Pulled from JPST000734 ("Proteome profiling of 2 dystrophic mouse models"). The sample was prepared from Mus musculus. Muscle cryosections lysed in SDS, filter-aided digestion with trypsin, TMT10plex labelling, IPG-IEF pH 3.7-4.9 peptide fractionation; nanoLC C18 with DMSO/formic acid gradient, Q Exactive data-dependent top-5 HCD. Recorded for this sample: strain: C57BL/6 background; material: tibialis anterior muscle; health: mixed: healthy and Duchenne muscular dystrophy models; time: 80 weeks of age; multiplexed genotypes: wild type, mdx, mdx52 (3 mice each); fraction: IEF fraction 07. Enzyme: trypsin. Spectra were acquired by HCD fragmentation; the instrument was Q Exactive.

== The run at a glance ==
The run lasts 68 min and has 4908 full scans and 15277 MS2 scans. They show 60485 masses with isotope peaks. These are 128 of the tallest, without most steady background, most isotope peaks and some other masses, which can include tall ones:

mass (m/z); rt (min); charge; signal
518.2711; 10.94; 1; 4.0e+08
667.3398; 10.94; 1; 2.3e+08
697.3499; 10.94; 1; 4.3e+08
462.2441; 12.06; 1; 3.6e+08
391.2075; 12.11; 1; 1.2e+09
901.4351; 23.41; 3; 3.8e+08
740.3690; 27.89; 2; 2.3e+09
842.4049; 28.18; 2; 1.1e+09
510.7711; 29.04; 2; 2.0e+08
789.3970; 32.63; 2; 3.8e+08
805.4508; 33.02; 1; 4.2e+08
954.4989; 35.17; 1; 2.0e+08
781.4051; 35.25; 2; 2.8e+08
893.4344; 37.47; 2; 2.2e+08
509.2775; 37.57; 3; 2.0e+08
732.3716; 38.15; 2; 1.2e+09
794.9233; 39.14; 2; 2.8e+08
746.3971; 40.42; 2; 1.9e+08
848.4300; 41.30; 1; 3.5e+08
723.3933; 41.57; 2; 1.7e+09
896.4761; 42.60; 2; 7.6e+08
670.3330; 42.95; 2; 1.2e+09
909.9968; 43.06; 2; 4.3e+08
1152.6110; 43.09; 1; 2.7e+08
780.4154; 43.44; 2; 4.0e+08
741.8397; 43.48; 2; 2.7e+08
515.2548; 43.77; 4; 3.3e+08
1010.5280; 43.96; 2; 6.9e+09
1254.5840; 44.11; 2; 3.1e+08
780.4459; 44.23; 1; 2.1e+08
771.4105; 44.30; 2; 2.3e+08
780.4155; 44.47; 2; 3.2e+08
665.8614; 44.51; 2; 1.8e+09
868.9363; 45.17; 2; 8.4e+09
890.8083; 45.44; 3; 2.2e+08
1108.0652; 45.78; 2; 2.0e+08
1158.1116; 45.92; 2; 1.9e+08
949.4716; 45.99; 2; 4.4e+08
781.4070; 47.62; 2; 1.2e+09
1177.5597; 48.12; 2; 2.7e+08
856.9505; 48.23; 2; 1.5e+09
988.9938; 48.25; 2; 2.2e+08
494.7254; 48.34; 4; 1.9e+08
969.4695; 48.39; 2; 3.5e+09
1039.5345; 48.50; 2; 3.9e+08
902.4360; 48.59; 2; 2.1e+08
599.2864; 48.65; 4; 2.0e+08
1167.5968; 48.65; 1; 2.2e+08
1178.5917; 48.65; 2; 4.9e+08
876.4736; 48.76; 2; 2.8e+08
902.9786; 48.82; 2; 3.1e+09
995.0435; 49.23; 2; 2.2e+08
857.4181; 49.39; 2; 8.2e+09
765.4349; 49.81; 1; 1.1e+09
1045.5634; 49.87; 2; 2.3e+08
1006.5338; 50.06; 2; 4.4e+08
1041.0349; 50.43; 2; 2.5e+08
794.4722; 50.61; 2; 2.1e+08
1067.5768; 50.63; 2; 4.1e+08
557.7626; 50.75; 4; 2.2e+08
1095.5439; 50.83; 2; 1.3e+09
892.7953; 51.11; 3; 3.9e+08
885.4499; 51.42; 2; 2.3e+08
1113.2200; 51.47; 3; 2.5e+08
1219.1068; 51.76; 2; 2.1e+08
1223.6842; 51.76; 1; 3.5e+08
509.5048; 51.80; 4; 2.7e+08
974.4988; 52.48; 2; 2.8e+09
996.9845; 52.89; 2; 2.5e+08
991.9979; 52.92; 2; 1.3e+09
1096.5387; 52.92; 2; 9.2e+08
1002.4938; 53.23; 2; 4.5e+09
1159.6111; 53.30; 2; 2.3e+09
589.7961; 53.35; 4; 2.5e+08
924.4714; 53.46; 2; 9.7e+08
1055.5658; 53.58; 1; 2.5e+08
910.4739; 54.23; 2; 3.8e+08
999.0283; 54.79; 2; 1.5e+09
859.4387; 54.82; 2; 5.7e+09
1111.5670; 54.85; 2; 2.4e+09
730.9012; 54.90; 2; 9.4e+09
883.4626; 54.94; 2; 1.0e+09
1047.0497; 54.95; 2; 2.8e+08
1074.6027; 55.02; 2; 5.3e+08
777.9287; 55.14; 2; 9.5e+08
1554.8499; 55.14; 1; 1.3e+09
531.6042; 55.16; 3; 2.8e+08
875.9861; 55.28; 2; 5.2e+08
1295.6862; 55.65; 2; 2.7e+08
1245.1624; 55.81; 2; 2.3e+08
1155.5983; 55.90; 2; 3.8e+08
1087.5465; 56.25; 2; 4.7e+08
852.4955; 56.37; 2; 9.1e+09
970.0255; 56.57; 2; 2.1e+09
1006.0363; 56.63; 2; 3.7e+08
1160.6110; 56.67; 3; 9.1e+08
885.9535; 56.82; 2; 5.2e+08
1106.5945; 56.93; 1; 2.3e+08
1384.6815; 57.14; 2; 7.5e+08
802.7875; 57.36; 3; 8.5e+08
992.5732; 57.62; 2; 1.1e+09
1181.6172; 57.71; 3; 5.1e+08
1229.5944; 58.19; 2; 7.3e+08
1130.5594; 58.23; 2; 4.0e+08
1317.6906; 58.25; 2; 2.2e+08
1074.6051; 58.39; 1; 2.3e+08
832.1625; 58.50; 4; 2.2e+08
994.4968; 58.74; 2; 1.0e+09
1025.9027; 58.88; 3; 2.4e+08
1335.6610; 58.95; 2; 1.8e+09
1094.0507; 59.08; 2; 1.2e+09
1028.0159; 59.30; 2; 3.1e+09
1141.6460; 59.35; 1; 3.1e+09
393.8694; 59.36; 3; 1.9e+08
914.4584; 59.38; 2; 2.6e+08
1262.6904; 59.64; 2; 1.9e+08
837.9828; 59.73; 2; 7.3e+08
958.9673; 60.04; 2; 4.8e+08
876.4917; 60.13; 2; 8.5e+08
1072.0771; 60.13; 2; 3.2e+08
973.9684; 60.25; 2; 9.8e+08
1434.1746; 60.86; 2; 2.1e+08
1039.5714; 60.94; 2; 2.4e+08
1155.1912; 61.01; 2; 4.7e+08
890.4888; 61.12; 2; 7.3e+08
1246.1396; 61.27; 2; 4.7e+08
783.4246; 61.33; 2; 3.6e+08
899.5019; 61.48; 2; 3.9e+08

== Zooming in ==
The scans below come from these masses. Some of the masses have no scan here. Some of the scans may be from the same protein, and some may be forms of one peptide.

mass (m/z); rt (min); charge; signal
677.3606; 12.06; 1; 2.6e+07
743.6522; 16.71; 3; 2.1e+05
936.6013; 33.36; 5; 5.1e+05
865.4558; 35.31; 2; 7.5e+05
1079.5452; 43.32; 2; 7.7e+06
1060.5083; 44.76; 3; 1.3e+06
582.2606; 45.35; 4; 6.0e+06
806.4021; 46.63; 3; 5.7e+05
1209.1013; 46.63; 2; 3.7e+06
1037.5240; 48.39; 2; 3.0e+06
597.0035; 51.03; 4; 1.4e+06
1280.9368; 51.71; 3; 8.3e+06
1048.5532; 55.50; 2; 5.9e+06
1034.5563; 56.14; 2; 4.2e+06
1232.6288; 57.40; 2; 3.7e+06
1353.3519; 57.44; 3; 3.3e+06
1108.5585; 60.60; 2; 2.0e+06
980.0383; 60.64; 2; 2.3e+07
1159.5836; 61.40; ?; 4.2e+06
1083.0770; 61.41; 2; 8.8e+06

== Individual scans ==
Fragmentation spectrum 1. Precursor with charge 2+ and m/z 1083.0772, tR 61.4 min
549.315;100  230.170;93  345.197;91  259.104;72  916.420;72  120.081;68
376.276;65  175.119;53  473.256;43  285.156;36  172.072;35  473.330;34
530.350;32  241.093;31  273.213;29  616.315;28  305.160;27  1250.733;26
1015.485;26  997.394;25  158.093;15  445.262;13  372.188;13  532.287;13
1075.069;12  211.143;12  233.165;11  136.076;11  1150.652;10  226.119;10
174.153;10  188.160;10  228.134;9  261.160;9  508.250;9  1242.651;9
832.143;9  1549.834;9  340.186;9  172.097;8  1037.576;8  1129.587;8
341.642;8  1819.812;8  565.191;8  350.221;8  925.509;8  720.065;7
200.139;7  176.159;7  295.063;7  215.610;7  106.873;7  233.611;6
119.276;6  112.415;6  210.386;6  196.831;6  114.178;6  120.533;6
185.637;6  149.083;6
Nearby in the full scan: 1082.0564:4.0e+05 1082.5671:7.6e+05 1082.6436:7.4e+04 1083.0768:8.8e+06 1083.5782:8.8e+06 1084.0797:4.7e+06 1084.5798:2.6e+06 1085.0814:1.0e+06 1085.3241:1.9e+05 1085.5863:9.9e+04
Best hit: [TMT6plex]-DQE[Methyl]GQDVLLFIDNIFR
Reliability: 90%
Source protein: ATP synthase F(1) complex catalytic subunit beta, mitochondrial (Atp5f1b, P56480)
Annotated peaks: immonium F = 120.08 | y1-NH3 = 158.09 | y1 = 175.12 | int. NI-CO = 200.14 | int. NI = 228.13 | cleaved tag = 230.17 | int. LF-CO = 233.17 | int. LF = 261.16 | y2-NH3 = 305.16 | b1 = 345.20 | a2 = 445.26 | b2 = 473.26 | y4-NH3 = 532.29 | y4 = 549.32 | b3 = 616.32 | b6 = 916.42 | b7 = 1015.49 | y8 = 1037.58 | y9 = 1150.65 | y13 = 1549.83

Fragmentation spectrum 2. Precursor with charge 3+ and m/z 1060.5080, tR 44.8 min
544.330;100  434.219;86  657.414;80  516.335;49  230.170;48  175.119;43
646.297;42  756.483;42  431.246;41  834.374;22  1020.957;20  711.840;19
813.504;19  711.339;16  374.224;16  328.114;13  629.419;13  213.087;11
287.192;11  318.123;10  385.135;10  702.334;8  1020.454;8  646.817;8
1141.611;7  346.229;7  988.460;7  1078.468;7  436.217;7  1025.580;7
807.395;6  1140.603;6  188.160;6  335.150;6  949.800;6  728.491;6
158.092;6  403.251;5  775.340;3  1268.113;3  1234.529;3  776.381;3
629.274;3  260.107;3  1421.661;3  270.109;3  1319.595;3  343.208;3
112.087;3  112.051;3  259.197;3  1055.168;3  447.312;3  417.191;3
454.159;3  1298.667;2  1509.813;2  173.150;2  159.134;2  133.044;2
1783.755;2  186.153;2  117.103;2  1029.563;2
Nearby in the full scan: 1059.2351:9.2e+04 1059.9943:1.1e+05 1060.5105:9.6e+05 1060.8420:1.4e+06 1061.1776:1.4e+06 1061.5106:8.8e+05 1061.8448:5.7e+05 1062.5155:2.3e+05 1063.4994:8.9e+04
Best hit: [TMT6plex]-GSGIIVGPDDSAVDMDEC[Carbamidomethyl]K[TMT6plex]EPDVC[Carbamidomethyl]R
Reliability: 99%
Source protein: Fibrillin-1 (Fbn1, Q61554)
Annotated peaks: immonium R-NH3 = 112.09 | immonium C(cam) = 133.04 | y1-NH3 = 158.09 | y1 = 175.12 | int. PD = 213.09 | cleaved tag = 230.17 | a1 = 259.20 | int. VC[Carbamidomethyl] = 260.11 | int. GPD = 270.11 | b1 = 287.19 | y2-NH3 = 318.12 | int. PDD = 328.11 | y2 = 335.15 | a2 = 346.23 | b2 = 374.22 | int. GPDD = 385.14 | a3 = 403.25 | y3-NH3 = 417.19 | b3 = 431.25 | y3 = 434.22 | a4 = 516.34 | b4 = 544.33 | y5-NH3 = 629.27 | a5 = 629.42 | y5 = 646.30 | y8++ = 646.82 | b5 = 657.41 | y9-H2O++ = 702.33 | y9++ = 711.34 | y9++ isotope = 711.84 | a6 = 728.49 | b6 = 756.48 | y6 = 775.34 | int. EC[Carbamidomethyl]K[TMT6plex]E = 776.38 | b7 = 813.50 | y11++ = 834.37 | y15++ = 1020.45 | b9 = 1025.58 | b10 = 1140.60 | b10 isotope = 1141.61 | y9 = 1421.66

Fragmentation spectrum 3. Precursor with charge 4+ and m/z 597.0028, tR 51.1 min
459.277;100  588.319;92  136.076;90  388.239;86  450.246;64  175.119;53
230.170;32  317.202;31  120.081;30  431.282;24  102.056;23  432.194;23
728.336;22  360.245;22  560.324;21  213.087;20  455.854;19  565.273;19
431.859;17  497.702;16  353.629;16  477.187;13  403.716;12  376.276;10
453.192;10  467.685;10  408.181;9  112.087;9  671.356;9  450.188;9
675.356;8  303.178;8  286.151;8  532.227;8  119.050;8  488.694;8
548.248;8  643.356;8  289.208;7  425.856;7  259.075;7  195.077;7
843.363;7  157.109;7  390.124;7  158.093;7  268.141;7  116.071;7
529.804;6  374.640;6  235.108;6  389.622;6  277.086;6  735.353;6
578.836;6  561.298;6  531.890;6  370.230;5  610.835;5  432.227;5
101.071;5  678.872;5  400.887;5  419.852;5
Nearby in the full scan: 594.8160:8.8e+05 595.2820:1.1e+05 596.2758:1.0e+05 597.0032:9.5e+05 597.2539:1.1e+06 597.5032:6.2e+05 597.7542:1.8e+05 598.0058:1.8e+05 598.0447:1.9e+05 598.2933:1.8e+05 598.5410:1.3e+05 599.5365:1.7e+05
Best hit: [TMT6plex]-SAAEM[Oxidation]YGSSFDLDYDFQR + a calcium ion in place of two protons (+37.947 Da) (site open)
Reliability: 90%
Source protein: a variant or close relative of Heterogeneous nuclear ribonucleoproteins C1/C2 (Hnrnpc, Q9Z204)
Annotated peaks: immonium Q = 101.07 | immonium E = 102.06 | immonium R-NH3 = 112.09 | immonium F = 120.08 | immonium Y = 136.08 | y1-H2O = 157.11 | y1-NH3 = 158.09 | y1 = 175.12 | cleaved tag = 230.17 | int. SF = 235.11 | int. EM[Oxidation]-H2O = 259.08 | int. EM[Oxidation] = 277.09 | y2-NH3 = 286.15 | a1 = 289.21 | y2 = 303.18 | b1 = 317.20 | a2 = 360.25 | b2-H2O = 370.23 | b2 = 388.24 | a3 = 431.28 | y3 = 450.25 | b3 = 459.28 | y7-H2O++ = 488.69 | y7++ = 497.70 | y4-NH3 = 548.25 | a4 = 560.32 | y4 = 565.27 | b4 = 588.32 | b5-CH4SO = 671.36 | y5 = 728.34 | b5 = 735.35

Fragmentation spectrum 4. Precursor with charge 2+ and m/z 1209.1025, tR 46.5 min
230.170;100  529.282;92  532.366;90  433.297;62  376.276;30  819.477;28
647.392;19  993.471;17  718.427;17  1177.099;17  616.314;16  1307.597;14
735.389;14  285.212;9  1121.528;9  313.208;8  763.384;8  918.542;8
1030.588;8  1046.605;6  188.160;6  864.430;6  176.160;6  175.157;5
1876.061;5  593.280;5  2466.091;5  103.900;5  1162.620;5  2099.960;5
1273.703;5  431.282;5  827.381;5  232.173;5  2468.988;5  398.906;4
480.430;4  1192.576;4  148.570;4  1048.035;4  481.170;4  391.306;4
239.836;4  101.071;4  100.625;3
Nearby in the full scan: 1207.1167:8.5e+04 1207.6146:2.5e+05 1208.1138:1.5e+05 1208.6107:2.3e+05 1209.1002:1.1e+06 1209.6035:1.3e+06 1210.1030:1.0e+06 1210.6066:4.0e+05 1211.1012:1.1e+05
Best hit: [TMT6plex]-M[Oxidation]TDSFTEQADQVTADVGK[TMT6plex]
Reliability: 99%
Source protein: Dihydropteridine reductase (Qdpr, Q8BVI4)
Annotated peaks: immonium Q = 101.07 | cleaved tag = 230.17 | y1 = 376.28 | y2 = 433.30 | b3-CH4SO = 529.28 | y3 = 532.37 | b3 = 593.28 | b4-CH4SO = 616.31 | y4 = 647.39 | y5 = 718.43 | b5-CH4SO = 763.38 | y6 = 819.48 | b5 = 827.38 | b6-CH4SO = 864.43 | y7 = 918.54 | b7-CH4SO = 993.47 | y8 = 1046.61 | b8-CH4SO = 1121.53 | parent-CH4SO++ = 1177.10 | b9-CH4SO = 1192.58 | b10-CH4SO = 1307.60

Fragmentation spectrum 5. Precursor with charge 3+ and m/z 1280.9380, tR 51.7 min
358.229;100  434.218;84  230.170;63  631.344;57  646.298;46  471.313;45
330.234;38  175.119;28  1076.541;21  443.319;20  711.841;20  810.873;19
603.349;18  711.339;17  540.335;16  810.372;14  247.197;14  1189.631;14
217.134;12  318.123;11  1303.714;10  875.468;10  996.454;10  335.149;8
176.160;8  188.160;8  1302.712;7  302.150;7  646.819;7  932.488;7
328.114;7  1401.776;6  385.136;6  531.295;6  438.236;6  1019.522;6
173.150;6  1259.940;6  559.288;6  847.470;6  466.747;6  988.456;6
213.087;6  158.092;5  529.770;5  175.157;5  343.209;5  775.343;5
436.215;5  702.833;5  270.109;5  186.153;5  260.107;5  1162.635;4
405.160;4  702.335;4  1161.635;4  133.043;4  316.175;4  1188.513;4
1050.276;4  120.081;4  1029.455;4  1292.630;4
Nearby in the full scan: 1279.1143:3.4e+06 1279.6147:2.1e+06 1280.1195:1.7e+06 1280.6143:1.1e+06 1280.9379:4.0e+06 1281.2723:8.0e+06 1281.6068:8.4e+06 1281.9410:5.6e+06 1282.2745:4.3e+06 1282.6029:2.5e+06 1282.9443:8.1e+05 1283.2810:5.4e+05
Against scan 2, this peptide measures about 661.29 Da heavier. Recurring here: scan 2's y1, y2, y3, y5, y6, y8++ and y9++.
Best hit: [TMT6plex]-QIC[Carbamidomethyl]PFGSGIIVGPDDSAVDM[Oxidation]DEC[Carbamidomethyl]K[TMT6plex]EPDVC[Carbamidomethyl]R
Reliability: 99%
Source protein: Fibrillin-1 (Fbn1, Q61554)
Annotated peaks: immonium F = 120.08 | immonium C(cam) = 133.04 | y1-NH3 = 158.09 | y1 = 175.12 | int. PD = 213.09 | cleaved tag = 230.17 | int. VC[Carbamidomethyl] = 260.11 | int. GPD = 270.11 | int. PFG = 302.15 | y2-NH3 = 318.12 | int. PDD = 328.11 | a1 = 330.23 | y2 = 335.15 | b1 = 358.23 | int. GPDD = 385.14 | int. C[Carbamidomethyl]PF = 405.16 | y3 = 434.22 | a2 = 443.32 | b2 = 471.31 | int. PFGSGI = 559.29 | a3 = 603.35 | b3 = 631.34 | y5 = 646.30 | y8++ = 646.82 | y9-H2O++ = 702.34 | y9-NH3++ = 702.83 | y9++ = 711.34 | y9++ isotope = 711.84 | y6 = 775.34 | a5 = 847.47 | b5 = 875.47 | b6 = 932.49 | b7 = 1019.52 | b8 = 1076.54 | a9 = 1161.64 | a9 isotope = 1162.64 | b9 = 1189.63 | y8 = 1292.63 | b10 = 1302.71 | b10 isotope = 1303.71 | b11 = 1401.78

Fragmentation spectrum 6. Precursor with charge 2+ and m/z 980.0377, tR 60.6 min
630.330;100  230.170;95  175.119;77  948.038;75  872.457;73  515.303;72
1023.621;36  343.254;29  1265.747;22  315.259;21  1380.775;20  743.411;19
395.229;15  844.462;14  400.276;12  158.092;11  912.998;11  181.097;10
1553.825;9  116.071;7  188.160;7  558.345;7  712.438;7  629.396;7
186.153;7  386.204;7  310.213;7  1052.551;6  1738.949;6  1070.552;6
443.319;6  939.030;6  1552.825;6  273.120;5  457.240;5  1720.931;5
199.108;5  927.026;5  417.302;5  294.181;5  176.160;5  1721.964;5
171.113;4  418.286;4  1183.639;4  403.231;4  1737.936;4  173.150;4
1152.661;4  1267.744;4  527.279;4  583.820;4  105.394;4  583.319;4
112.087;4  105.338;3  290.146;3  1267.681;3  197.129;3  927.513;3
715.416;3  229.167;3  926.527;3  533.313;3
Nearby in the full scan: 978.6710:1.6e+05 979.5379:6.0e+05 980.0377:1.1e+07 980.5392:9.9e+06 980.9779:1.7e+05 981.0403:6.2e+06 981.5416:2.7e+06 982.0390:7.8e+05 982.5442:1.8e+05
Best hit: [TMT6plex]-LGDDLEPTLM[Oxidation]LLLDR
Reliability: 99%
Source protein: Cullin-associated NEDD8-dissociated protein 2 (Cand2, Q6ZQ73)
Annotated peaks: immonium R-NH3 = 112.09 | y1-NH3 = 158.09 | int. PT-CO = 171.11 | y1 = 175.12 | int. PT-H2O = 181.10 | int. PT = 199.11 | cleaved tag = 230.17 | y2-NH3 = 273.12 | y2 = 290.15 | a1 = 315.26 | b1 = 343.25 | y3-NH3 = 386.20 | b2 = 400.28 | y3 = 403.23 | b3 = 515.30 | y5 = 629.40 | b4 = 630.33 | y6-CH4SO = 712.44 | a5 = 715.42 | b5 = 743.41 | a6 = 844.46 | b6 = 872.46 | parent-CH4SO++ = 948.04 | y9-CH4SO = 1023.62 | b8-H2O = 1052.55 | b8 = 1070.55 | y10-CH4SO = 1152.66 | b9 = 1183.64 | y11-CH4SO = 1265.75 | y12-CH4SO = 1380.78 | y14-CH4SO = 1552.83 | y14-CH4SO isotope = 1553.83

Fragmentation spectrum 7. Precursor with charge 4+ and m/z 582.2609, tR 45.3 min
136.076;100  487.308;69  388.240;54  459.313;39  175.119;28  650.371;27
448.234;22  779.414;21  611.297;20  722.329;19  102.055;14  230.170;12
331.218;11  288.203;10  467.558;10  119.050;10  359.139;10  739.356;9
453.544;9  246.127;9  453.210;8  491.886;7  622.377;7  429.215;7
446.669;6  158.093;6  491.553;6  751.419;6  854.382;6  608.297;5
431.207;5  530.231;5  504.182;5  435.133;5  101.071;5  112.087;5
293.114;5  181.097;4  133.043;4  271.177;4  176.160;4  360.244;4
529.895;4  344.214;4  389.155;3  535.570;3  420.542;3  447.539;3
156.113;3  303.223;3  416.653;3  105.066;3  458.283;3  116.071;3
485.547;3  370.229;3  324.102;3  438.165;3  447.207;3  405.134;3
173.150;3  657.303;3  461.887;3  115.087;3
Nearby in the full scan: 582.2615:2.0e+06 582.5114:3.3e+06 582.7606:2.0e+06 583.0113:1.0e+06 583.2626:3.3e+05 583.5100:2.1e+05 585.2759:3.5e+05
Best hit: [TMT6plex]-TGVYELSQPDDDQYC[Carbamidomethyl]LR, carrying a calcium ion in place of two protons (+37.947 Da) at an undetermined site
Reliability: 90%
Source protein: Striated muscle-specific serine/threonine-protein kinase (Speg, Q62407)
Annotated peaks: immonium Q = 101.07 | immonium E = 102.06 | immonium R-NH3 = 112.09 | immonium C(cam) = 133.04 | immonium Y = 136.08 | y1-NH3 = 158.09 | y1 = 175.12 | cleaved tag = 230.17 | y2-NH3 = 271.18 | y2 = 288.20 | int. YE = 293.11 | a1 = 303.22 | int. YC[Carbamidomethyl] = 324.10 | b1 = 331.22 | a2 = 360.24 | b2-H2O = 370.23 | b2 = 388.24 | y3-NH3 = 431.21 | y6++ = 446.67 | y3 = 448.23 | a3 = 459.31 | b3 = 487.31 | y7++ = 504.18 | y4 = 611.30 | a4 = 622.38 | b4 = 650.37 | y5-NH3 = 722.33 | y5 = 739.36 | a5 = 751.42 | b5 = 779.41

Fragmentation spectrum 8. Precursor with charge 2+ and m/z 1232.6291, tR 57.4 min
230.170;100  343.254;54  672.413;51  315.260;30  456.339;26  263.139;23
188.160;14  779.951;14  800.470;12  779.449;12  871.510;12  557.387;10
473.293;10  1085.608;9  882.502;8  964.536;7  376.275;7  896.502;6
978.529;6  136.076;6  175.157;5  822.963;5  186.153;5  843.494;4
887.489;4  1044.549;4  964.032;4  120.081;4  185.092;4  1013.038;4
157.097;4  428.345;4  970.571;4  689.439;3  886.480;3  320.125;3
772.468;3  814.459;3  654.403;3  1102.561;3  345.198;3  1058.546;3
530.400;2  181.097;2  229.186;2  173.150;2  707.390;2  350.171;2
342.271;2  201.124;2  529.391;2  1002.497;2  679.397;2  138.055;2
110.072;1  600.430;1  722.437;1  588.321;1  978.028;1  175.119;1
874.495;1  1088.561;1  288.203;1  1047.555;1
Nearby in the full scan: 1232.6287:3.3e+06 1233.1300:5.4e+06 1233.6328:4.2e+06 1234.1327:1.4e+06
Best hit: [TMT6plex]-LLTDQAVDK[TMT6plex]DSFYC[Carbamidomethyl]SPF
Reliability: 99%
Source protein: Pregnancy zone protein (Pzp, Q61838)
Annotated peaks: immonium F = 120.08 | immonium Y = 136.08 | int. SP-CO = 157.10 | int. SP = 185.09 | cleaved tag = 230.17 | y2 = 263.14 | a1 = 315.26 | b1 = 343.25 | y3 = 350.17 | a2 = 428.35 | b2 = 456.34 | int. DK[TMT6plex] = 473.29 | a3 = 529.39 | b3 = 557.39 | int. DK[TMT6plex]D = 588.32 | b4-H2O = 654.40 | b4 = 672.41 | int. K[TMT6plex]DSF = 707.39 | b10++ = 779.45 | b10++ isotope = 779.95 | b5 = 800.47 | b11++ = 822.96 | b6 = 871.51 | b12-H2O++ = 887.49 | b12++ = 896.50 | b7 = 970.57 | b13++ = 978.03 | b8 = 1085.61

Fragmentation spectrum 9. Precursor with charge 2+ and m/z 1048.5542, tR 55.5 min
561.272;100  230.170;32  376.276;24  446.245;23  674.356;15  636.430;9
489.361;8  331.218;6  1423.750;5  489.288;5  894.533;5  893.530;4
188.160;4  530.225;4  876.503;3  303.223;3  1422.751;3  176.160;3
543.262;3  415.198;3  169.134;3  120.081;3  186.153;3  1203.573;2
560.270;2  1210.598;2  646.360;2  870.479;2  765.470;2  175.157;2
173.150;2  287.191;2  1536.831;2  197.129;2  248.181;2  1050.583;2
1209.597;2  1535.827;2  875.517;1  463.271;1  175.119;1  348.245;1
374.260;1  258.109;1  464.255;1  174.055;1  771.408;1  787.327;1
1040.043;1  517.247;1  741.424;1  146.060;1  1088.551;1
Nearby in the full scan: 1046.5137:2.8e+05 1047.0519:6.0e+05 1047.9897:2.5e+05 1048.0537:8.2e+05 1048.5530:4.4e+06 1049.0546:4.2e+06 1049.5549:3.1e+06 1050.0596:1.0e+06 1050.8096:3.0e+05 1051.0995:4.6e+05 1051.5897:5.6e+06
Best hit: [TMT6plex]-TDDIPVW[Dioxidation]DQEFLK[TMT6plex]
Reliability: 90%
Source protein: S-phase kinase-associated protein 1 (Skp1, Q9WTX5)
Annotated peaks: immonium F = 120.08 | int. PV-CO = 169.13 | int. PV = 197.13 | cleaved tag = 230.17 | int. QE = 258.11 | a1 = 303.22 | b1 = 331.22 | y1 = 376.28 | int. PVW[Dioxidation] = 415.20 | b2 = 446.25 | y2 = 489.36 | int. PVW[Dioxidation]D = 530.23 | b3-H2O = 543.26 | b3 = 561.27 | y3 = 636.43 | a4 = 646.36 | b4 = 674.36 | y4 = 765.47 | b5 = 771.41 | int. PVW[Dioxidation]DQE = 787.33 | b6 = 870.48 | y5-H2O = 875.52 | y5-NH3 = 876.50 | y5 = 893.53 | y5 isotope = 894.53 | parent-NH3++ = 1040.04 | b7 = 1088.55 | b8 = 1203.57 | y7-NH3 = 1209.60 | y7-NH3 isotope = 1210.60 | y9 = 1422.75 | y9 isotope = 1423.75 | y10 = 1535.83 | y10 isotope = 1536.83

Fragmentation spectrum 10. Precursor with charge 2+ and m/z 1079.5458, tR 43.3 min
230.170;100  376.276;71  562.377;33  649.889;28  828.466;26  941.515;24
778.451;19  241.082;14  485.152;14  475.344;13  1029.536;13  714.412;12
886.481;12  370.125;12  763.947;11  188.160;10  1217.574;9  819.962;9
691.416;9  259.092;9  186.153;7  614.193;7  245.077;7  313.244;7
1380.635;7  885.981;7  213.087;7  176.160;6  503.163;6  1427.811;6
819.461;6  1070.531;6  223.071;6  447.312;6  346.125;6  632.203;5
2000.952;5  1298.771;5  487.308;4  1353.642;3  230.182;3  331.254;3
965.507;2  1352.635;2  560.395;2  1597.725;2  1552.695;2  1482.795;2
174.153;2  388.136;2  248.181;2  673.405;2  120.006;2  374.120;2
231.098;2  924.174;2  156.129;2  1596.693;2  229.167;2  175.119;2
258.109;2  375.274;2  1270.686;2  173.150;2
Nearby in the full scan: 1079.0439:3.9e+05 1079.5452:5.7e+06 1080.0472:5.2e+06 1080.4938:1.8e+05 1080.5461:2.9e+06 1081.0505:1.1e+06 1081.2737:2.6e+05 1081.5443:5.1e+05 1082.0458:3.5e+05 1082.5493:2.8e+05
Best hit: [TMT6plex]-GTEDEVEK[Succinyl]YSESVK[TMT6plex]
Reliability: 40%
Source protein: Tropomyosin beta chain (Tpm2, P58774), if the peptide is right
Annotated peaks: cleaved tag = 230.17 | int. TED = 346.13 | int. EDE = 374.12 | y1 = 376.28 | y2 = 475.34 | y3 = 562.38 | y4-H2O = 673.41 | y4 = 691.42 | y5 = 778.45 | y6 = 941.52 | parent-H2O++ = 1070.53 | b8 = 1217.57 | a9 = 1352.64 | a9 isotope = 1353.64 | b9 = 1380.64

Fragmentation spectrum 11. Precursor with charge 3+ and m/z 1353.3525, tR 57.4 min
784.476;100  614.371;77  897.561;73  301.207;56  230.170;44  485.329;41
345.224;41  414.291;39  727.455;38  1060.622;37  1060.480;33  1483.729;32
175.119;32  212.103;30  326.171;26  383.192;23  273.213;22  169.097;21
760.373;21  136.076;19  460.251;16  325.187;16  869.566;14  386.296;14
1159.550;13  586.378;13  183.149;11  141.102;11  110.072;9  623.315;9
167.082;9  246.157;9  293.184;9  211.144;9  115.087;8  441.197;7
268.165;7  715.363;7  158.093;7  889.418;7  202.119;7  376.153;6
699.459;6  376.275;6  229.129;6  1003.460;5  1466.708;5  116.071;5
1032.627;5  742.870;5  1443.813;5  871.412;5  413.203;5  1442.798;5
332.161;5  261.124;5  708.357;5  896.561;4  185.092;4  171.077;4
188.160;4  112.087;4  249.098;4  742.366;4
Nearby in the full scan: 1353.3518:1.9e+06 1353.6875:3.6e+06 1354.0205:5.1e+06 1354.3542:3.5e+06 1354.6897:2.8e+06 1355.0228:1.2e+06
Best hit: [TMT6plex]-AIAELGIYPAVDPLDSTSRIM[Oxidation]DPNIVGNEHYDVAR isolated at M+1
Reliability: 80%
Alternatives: [TMT6plex]-AIAELGIYPAVDP[Oxidation]LDSTSRIMDPNIVGNEHYDVAR isolated at M+1 [15%]
Source protein: ATP synthase F(1) complex catalytic subunit beta, mitochondrial (Atp5f1b, P56480)
Annotated peaks (top candidate): immonium H = 110.07 | immonium R-NH3 = 112.09 | immonium Y = 136.08 | int. PA-CO = 141.10 | y1-NH3 = 158.09 | int. PA = 169.10 | y1 = 175.12 | int. PL-CO = 183.15 | int. PL = 211.14 | int. PN = 212.10 | y2-NH3 = 229.13 | cleaved tag = 230.17 | y2 = 246.16 | int. YP = 261.12 | int. PAV = 268.17 | a1 = 273.21 | b1 = 301.21 | int. PNI = 325.19 | int. DPL = 326.17 | int. YPA = 332.16 | y3 = 345.22 | int. IM[Oxidation]D = 376.15 | int. PAVD = 383.19 | a2 = 386.30 | int. PLDS = 413.20 | b2 = 414.29 | int. DPLD = 441.20 | y4 = 460.25 | b3 = 485.33 | a4 = 586.38 | b4 = 614.37 | y5 = 623.32 | a5 = 699.46 | b5 = 727.46 | y13++ = 742.37 | y13++ isotope = 742.87 | y6 = 760.37 | b6 = 784.48 | a7 = 869.57 | y7-H2O = 871.41 | y7 = 889.42 | b7 = 897.56 | y8 = 1003.46 | a8 = 1032.63 | y9 = 1060.48 | b8 = 1060.62 | y10 = 1159.55 | b12 = 1442.80 | b12 isotope = 1443.81 | y13-NH3 = 1466.71 | y13 = 1483.73

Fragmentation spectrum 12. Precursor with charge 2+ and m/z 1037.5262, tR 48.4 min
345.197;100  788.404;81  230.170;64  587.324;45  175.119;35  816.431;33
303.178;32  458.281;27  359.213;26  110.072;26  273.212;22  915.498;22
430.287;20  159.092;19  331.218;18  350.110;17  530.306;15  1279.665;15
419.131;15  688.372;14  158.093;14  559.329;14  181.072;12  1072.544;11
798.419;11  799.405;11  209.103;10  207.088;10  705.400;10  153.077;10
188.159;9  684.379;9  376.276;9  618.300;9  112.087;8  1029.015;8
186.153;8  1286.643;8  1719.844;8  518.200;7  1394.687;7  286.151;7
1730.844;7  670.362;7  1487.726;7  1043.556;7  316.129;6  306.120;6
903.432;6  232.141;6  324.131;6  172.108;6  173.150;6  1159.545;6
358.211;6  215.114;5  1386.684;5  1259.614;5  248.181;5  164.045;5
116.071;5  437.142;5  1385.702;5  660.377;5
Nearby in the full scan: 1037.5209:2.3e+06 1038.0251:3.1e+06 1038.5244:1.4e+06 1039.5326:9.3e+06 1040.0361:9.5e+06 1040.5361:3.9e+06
Best hit: [TMT6plex]-DIETQVQQDGLWEAGR
Reliability: 99%
Source protein: GDH/6PGL endoplasmic bifunctional protein (H6pd, Q8CFX1)
Annotated peaks: immonium R-NH3 = 112.09 | y1-NH3 = 158.09 | immonium W = 159.09 | y1 = 175.12 | y2-NH3 = 215.11 | cleaved tag = 230.17 | y2 = 232.14 | y3-NH3 = 286.15 | y3 = 303.18 | int. WE = 316.13 | b1 = 345.20 | a2 = 430.29 | b2 = 458.28 | a3 = 559.33 | b3 = 587.32 | y5 = 618.30 | a4 = 660.38 | b4-H2O = 670.36 | b4 = 688.37 | y7 = 788.40 | b5-H2O = 798.42 | b5-NH3 = 799.41 | b5 = 816.43 | y8 = 903.43 | b6 = 915.50 | parent-NH3++ = 1029.02 | b7 = 1043.56 | y10 = 1159.55 | b9 = 1286.64 | y12 = 1386.68 | y13 = 1487.73

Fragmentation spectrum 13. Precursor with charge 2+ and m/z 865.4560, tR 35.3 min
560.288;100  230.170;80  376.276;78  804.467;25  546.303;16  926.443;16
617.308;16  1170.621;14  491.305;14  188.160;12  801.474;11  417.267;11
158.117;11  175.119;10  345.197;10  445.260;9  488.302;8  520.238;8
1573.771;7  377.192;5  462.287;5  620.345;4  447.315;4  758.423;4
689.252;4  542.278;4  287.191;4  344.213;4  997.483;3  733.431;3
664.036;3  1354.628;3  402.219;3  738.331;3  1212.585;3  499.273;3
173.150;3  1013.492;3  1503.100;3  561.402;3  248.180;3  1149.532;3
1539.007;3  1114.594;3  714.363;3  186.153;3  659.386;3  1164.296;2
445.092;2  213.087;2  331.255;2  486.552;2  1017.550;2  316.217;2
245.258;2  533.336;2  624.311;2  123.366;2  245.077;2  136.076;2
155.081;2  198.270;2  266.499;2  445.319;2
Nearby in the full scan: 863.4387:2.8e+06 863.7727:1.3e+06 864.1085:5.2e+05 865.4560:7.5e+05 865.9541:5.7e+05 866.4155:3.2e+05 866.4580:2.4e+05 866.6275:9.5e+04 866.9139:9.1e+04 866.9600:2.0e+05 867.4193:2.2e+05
Best hit: [TMT6plex]-GGTDGPPDALEDK[TMT6plex]
Reliability: 99%
Source protein: Cardiac-enriched FHL2-interacting protein (CEFIP, D3Z1D3)
Annotated peaks: int. GP = 155.08 | int. PD = 213.09 | cleaved tag = 230.17 | int. ED = 245.08 | b1 = 287.19 | a2 = 316.22 | b2 = 344.21 | y1 = 376.28 | a3 = 417.27 | b3 = 445.26 | y2 = 491.31 | b4-H2O = 542.28 | b4 = 560.29 | b5 = 617.31 | y3 = 620.35 | b6 = 714.36 | y4 = 733.43 | y5 = 804.47 | b8 = 926.44 | b9 = 997.48 | y9 = 1170.62 | b12 = 1354.63

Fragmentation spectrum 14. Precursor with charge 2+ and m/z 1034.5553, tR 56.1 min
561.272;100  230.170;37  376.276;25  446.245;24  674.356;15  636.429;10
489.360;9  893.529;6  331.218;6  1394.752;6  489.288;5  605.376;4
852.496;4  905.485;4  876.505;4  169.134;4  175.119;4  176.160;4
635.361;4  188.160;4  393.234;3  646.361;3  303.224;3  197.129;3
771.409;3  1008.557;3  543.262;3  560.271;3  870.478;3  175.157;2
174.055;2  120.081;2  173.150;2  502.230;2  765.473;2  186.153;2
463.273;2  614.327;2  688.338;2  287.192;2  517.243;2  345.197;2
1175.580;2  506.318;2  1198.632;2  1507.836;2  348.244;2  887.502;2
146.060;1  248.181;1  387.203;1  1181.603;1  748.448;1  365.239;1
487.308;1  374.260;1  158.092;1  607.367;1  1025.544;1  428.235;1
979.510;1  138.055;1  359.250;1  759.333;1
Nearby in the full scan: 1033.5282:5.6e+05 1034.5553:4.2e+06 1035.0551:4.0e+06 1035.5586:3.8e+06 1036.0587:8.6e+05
Relative to scan 9, the neutral mass is about 28.00 Da lighter. Shared peaks include scan 9's b4, b5, b6, y1, y2, y3, y4 and y5. Moved by the same mass: scan 9's b8 to 1175.58, y9 to 1394.75, y10 to 1507.84.
Best hit: [TMT6plex]-TDDIPVW[Trp->Kynurenin]DQEFLK[TMT6plex]
Reliability: 90%
Source protein: S-phase kinase-associated protein 1 (Skp1, Q9WTX5)
Annotated peaks: immonium F = 120.08 | int. PV-CO = 169.13 | int. PV = 197.13 | cleaved tag = 230.17 | a1 = 303.22 | b1 = 331.22 | y1-NH3 = 359.25 | y1 = 376.28 | int. PVW[Trp->Kynurenin] = 387.20 | b2-H2O = 428.24 | b2 = 446.25 | y2 = 489.36 | int. PVW[Trp->Kynurenin]D = 502.23 | b3-H2O = 543.26 | b3 = 561.27 | y3 = 636.43 | a4 = 646.36 | b4 = 674.36 | y4-NH3 = 748.45 | int. PVW[Trp->Kynurenin]DQE = 759.33 | y4 = 765.47 | b5 = 771.41 | b6 = 870.48 | y5-NH3 = 876.51 | y5 = 893.53 | y6 = 1008.56 | parent-H2O++ = 1025.54 | b8 = 1175.58 | y7-NH3 = 1181.60 | y7 = 1198.63 | y9 = 1394.75 | y10 = 1507.84

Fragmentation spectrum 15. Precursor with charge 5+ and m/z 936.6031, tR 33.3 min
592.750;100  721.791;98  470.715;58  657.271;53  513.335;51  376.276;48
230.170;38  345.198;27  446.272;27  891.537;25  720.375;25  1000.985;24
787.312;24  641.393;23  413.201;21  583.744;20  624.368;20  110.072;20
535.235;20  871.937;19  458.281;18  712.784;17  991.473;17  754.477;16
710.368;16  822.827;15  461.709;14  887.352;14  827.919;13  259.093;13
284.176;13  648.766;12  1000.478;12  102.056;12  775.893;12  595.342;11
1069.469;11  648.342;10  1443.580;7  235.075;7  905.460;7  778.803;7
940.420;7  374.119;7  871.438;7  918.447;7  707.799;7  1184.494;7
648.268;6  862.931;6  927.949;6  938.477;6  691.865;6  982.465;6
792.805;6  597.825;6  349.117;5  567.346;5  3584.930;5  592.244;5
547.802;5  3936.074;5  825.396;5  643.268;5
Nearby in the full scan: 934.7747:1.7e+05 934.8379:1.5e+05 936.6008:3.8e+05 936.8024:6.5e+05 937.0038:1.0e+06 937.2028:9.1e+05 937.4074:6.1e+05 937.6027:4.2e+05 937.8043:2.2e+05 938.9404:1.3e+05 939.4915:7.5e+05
Best hit: [TMT6plex]-DLHDDDEDEEMAETADGDSM[Oxidation]NVEESSQGSTTSDHLQHK[TMT6plex]
Reliability: 99%
Source protein: Protein phosphatase inhibitor 2 (Ppp1r2, Q9DCL8)
Annotated peaks: immonium E = 102.06 | immonium H = 110.07 | cleaved tag = 230.17 | int. SM[Oxidation] = 235.08 | int. EE = 259.09 | b1 = 345.20 | int. SM[Oxidation]N = 349.12 | int. EDE = 374.12 | y1 = 376.28 | b5++ = 413.20 | y5++ = 446.27 | b2 = 458.28 | b6-H2O++ = 461.71 | b6++ = 470.72 | y2 = 513.34 | b7++ = 535.24 | a3 = 567.35 | b8-H2O++ = 583.74 | b8++ = 592.75 | b3 = 595.34 | y8++ = 597.83 | y3-NH3 = 624.37 | y3 = 641.39 | b9-H2O++ = 648.27 | b9++ = 657.27 | y10++ = 691.87 | b4 = 710.37 | b10-H2O++ = 712.78 | y11++ = 720.38 | b10++ = 721.79 | y4 = 754.48 | y12-NH3++ = 775.89 | b11++ = 787.31 | b12++ = 822.83 | b5 = 825.40 | y13++ = 827.92 | y14-NH3++ = 862.93 | y14++ = 871.44 | b13++ = 887.35 | y5 = 891.54 | b6 = 940.42 | y16-H2O++ = 991.47 | y16++ = 1000.48 | y16++ isotope = 1000.99 | b7 = 1069.47 | b8 = 1184.49

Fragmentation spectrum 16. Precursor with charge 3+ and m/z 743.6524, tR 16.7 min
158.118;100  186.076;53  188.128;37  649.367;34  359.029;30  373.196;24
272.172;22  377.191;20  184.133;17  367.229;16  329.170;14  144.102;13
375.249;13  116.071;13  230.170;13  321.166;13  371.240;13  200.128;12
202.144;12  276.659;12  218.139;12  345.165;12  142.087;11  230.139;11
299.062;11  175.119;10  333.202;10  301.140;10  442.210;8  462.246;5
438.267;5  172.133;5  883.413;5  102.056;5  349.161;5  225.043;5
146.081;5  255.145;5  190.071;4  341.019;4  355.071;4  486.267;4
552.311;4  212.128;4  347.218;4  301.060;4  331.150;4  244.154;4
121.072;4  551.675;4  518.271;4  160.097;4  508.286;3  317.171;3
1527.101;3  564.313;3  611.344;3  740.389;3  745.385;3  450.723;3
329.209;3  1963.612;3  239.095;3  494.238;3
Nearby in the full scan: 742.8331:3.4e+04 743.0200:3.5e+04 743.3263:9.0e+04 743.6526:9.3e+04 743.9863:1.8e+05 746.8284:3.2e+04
Best hit: [TMT6plex]-HANSEDQEEEDDDDVPR
Reliability: 90%
Source protein: Actin cross-linking family 7 (Macf1, A0A571BF93)
Annotated peaks: immonium E = 102.06 | y1 = 175.12 | cleaved tag = 230.17 | y2-NH3 = 255.15 | y2 = 272.17 | b3++ = 276.66 | b1 = 367.23 | y3 = 371.24 | b2 = 438.27 | b6++ = 442.21 | y4 = 486.27 | b3 = 552.31 | b6 = 883.41

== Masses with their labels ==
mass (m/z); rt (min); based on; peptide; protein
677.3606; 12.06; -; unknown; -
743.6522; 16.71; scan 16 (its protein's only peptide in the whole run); [TMT6plex]-HANSEDQEEEDDDDVPR; Macf1 (rests on one peptide)
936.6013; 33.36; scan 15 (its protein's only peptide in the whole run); [TMT6plex]-DLHDDDEDEEMAETADGDSM[Oxidation]NVEESSQGSTTSDHLQHK[TMT6plex]; Ppp1r2 (rests on one peptide)
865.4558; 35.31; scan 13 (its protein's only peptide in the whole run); [TMT6plex]-GGTDGPPDALEDK[TMT6plex]; CEFIP (rests on one peptide)
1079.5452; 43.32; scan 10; [TMT6plex]-GTEDEVEK[Succinyl]YSESVK[TMT6plex] (only a guess); Tpm2, if the peptide is right
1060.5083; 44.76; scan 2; [TMT6plex]-GSGIIVGPDDSAVDMDEC[Carbamidomethyl]K[TMT6plex]EPDVC[Carbamidomethyl]R; Fbn1
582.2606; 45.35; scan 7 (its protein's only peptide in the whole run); [TMT6plex]-TGVYELSQPDDDQYC[Carbamidomethyl]LR + a calcium ion in place of two protons (+37.947 Da) (site open); Speg (rests on one peptide)
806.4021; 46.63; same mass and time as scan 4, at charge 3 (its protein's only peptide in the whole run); [TMT6plex]-M[Oxidation]TDSFTEQADQVTADVGK[TMT6plex]; Qdpr (rests on one peptide)
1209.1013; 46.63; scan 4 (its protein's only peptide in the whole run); [TMT6plex]-M[Oxidation]TDSFTEQADQVTADVGK[TMT6plex]; Qdpr (rests on one peptide)
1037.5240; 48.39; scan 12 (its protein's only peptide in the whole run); [TMT6plex]-DIETQVQQDGLWEAGR; H6pd (rests on one peptide)
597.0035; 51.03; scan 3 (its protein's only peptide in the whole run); [TMT6plex]-SAAEM[Oxidation]YGSSFDLDYDFQR with a calcium ion in place of two protons (+37.947 Da); the site is not settled; a variant or close relative of Hnrnpc (rests on one peptide)
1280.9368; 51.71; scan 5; [TMT6plex]-QIC[Carbamidomethyl]PFGSGIIVGPDDSAVDM[Oxidation]DEC[Carbamidomethyl]K[TMT6plex]EPDVC[Carbamidomethyl]R; Fbn1
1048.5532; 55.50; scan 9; [TMT6plex]-TDDIPVW[Dioxidation]DQEFLK[TMT6plex]; Skp1
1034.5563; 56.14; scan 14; [TMT6plex]-TDDIPVW[Trp->Kynurenin]DQEFLK[TMT6plex]; Skp1
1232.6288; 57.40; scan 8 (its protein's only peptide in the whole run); [TMT6plex]-LLTDQAVDK[TMT6plex]DSFYC[Carbamidomethyl]SPF; Pzp (rests on one peptide)
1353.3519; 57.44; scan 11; [TMT6plex]-AIAELGIYPAVDPLDSTSRIM[Oxidation]DPNIVGNEHYDVAR isolated at M+1 (site uncertain); Atp5f1b
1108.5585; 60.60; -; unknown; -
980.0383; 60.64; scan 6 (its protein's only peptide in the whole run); [TMT6plex]-LGDDLEPTLM[Oxidation]LLLDR; Cand2 (rests on one peptide)
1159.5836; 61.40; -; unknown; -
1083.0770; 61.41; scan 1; [TMT6plex]-DQE[Methyl]GQDVLLFIDNIFR; Atp5f1b

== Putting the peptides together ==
- Scans 1 and 11: 2 peptides of ATP synthase F(1) complex catalytic subunit beta, mitochondrial (Atp5f1b, P56480). These scans cover residues 295-310 and 388-422 of its 529 residues.
- Scans 2 and 5: 2 peptides of Fibrillin-1 (Fbn1, Q61554). These scans cover residues 2111-2140 of its 2873 residues.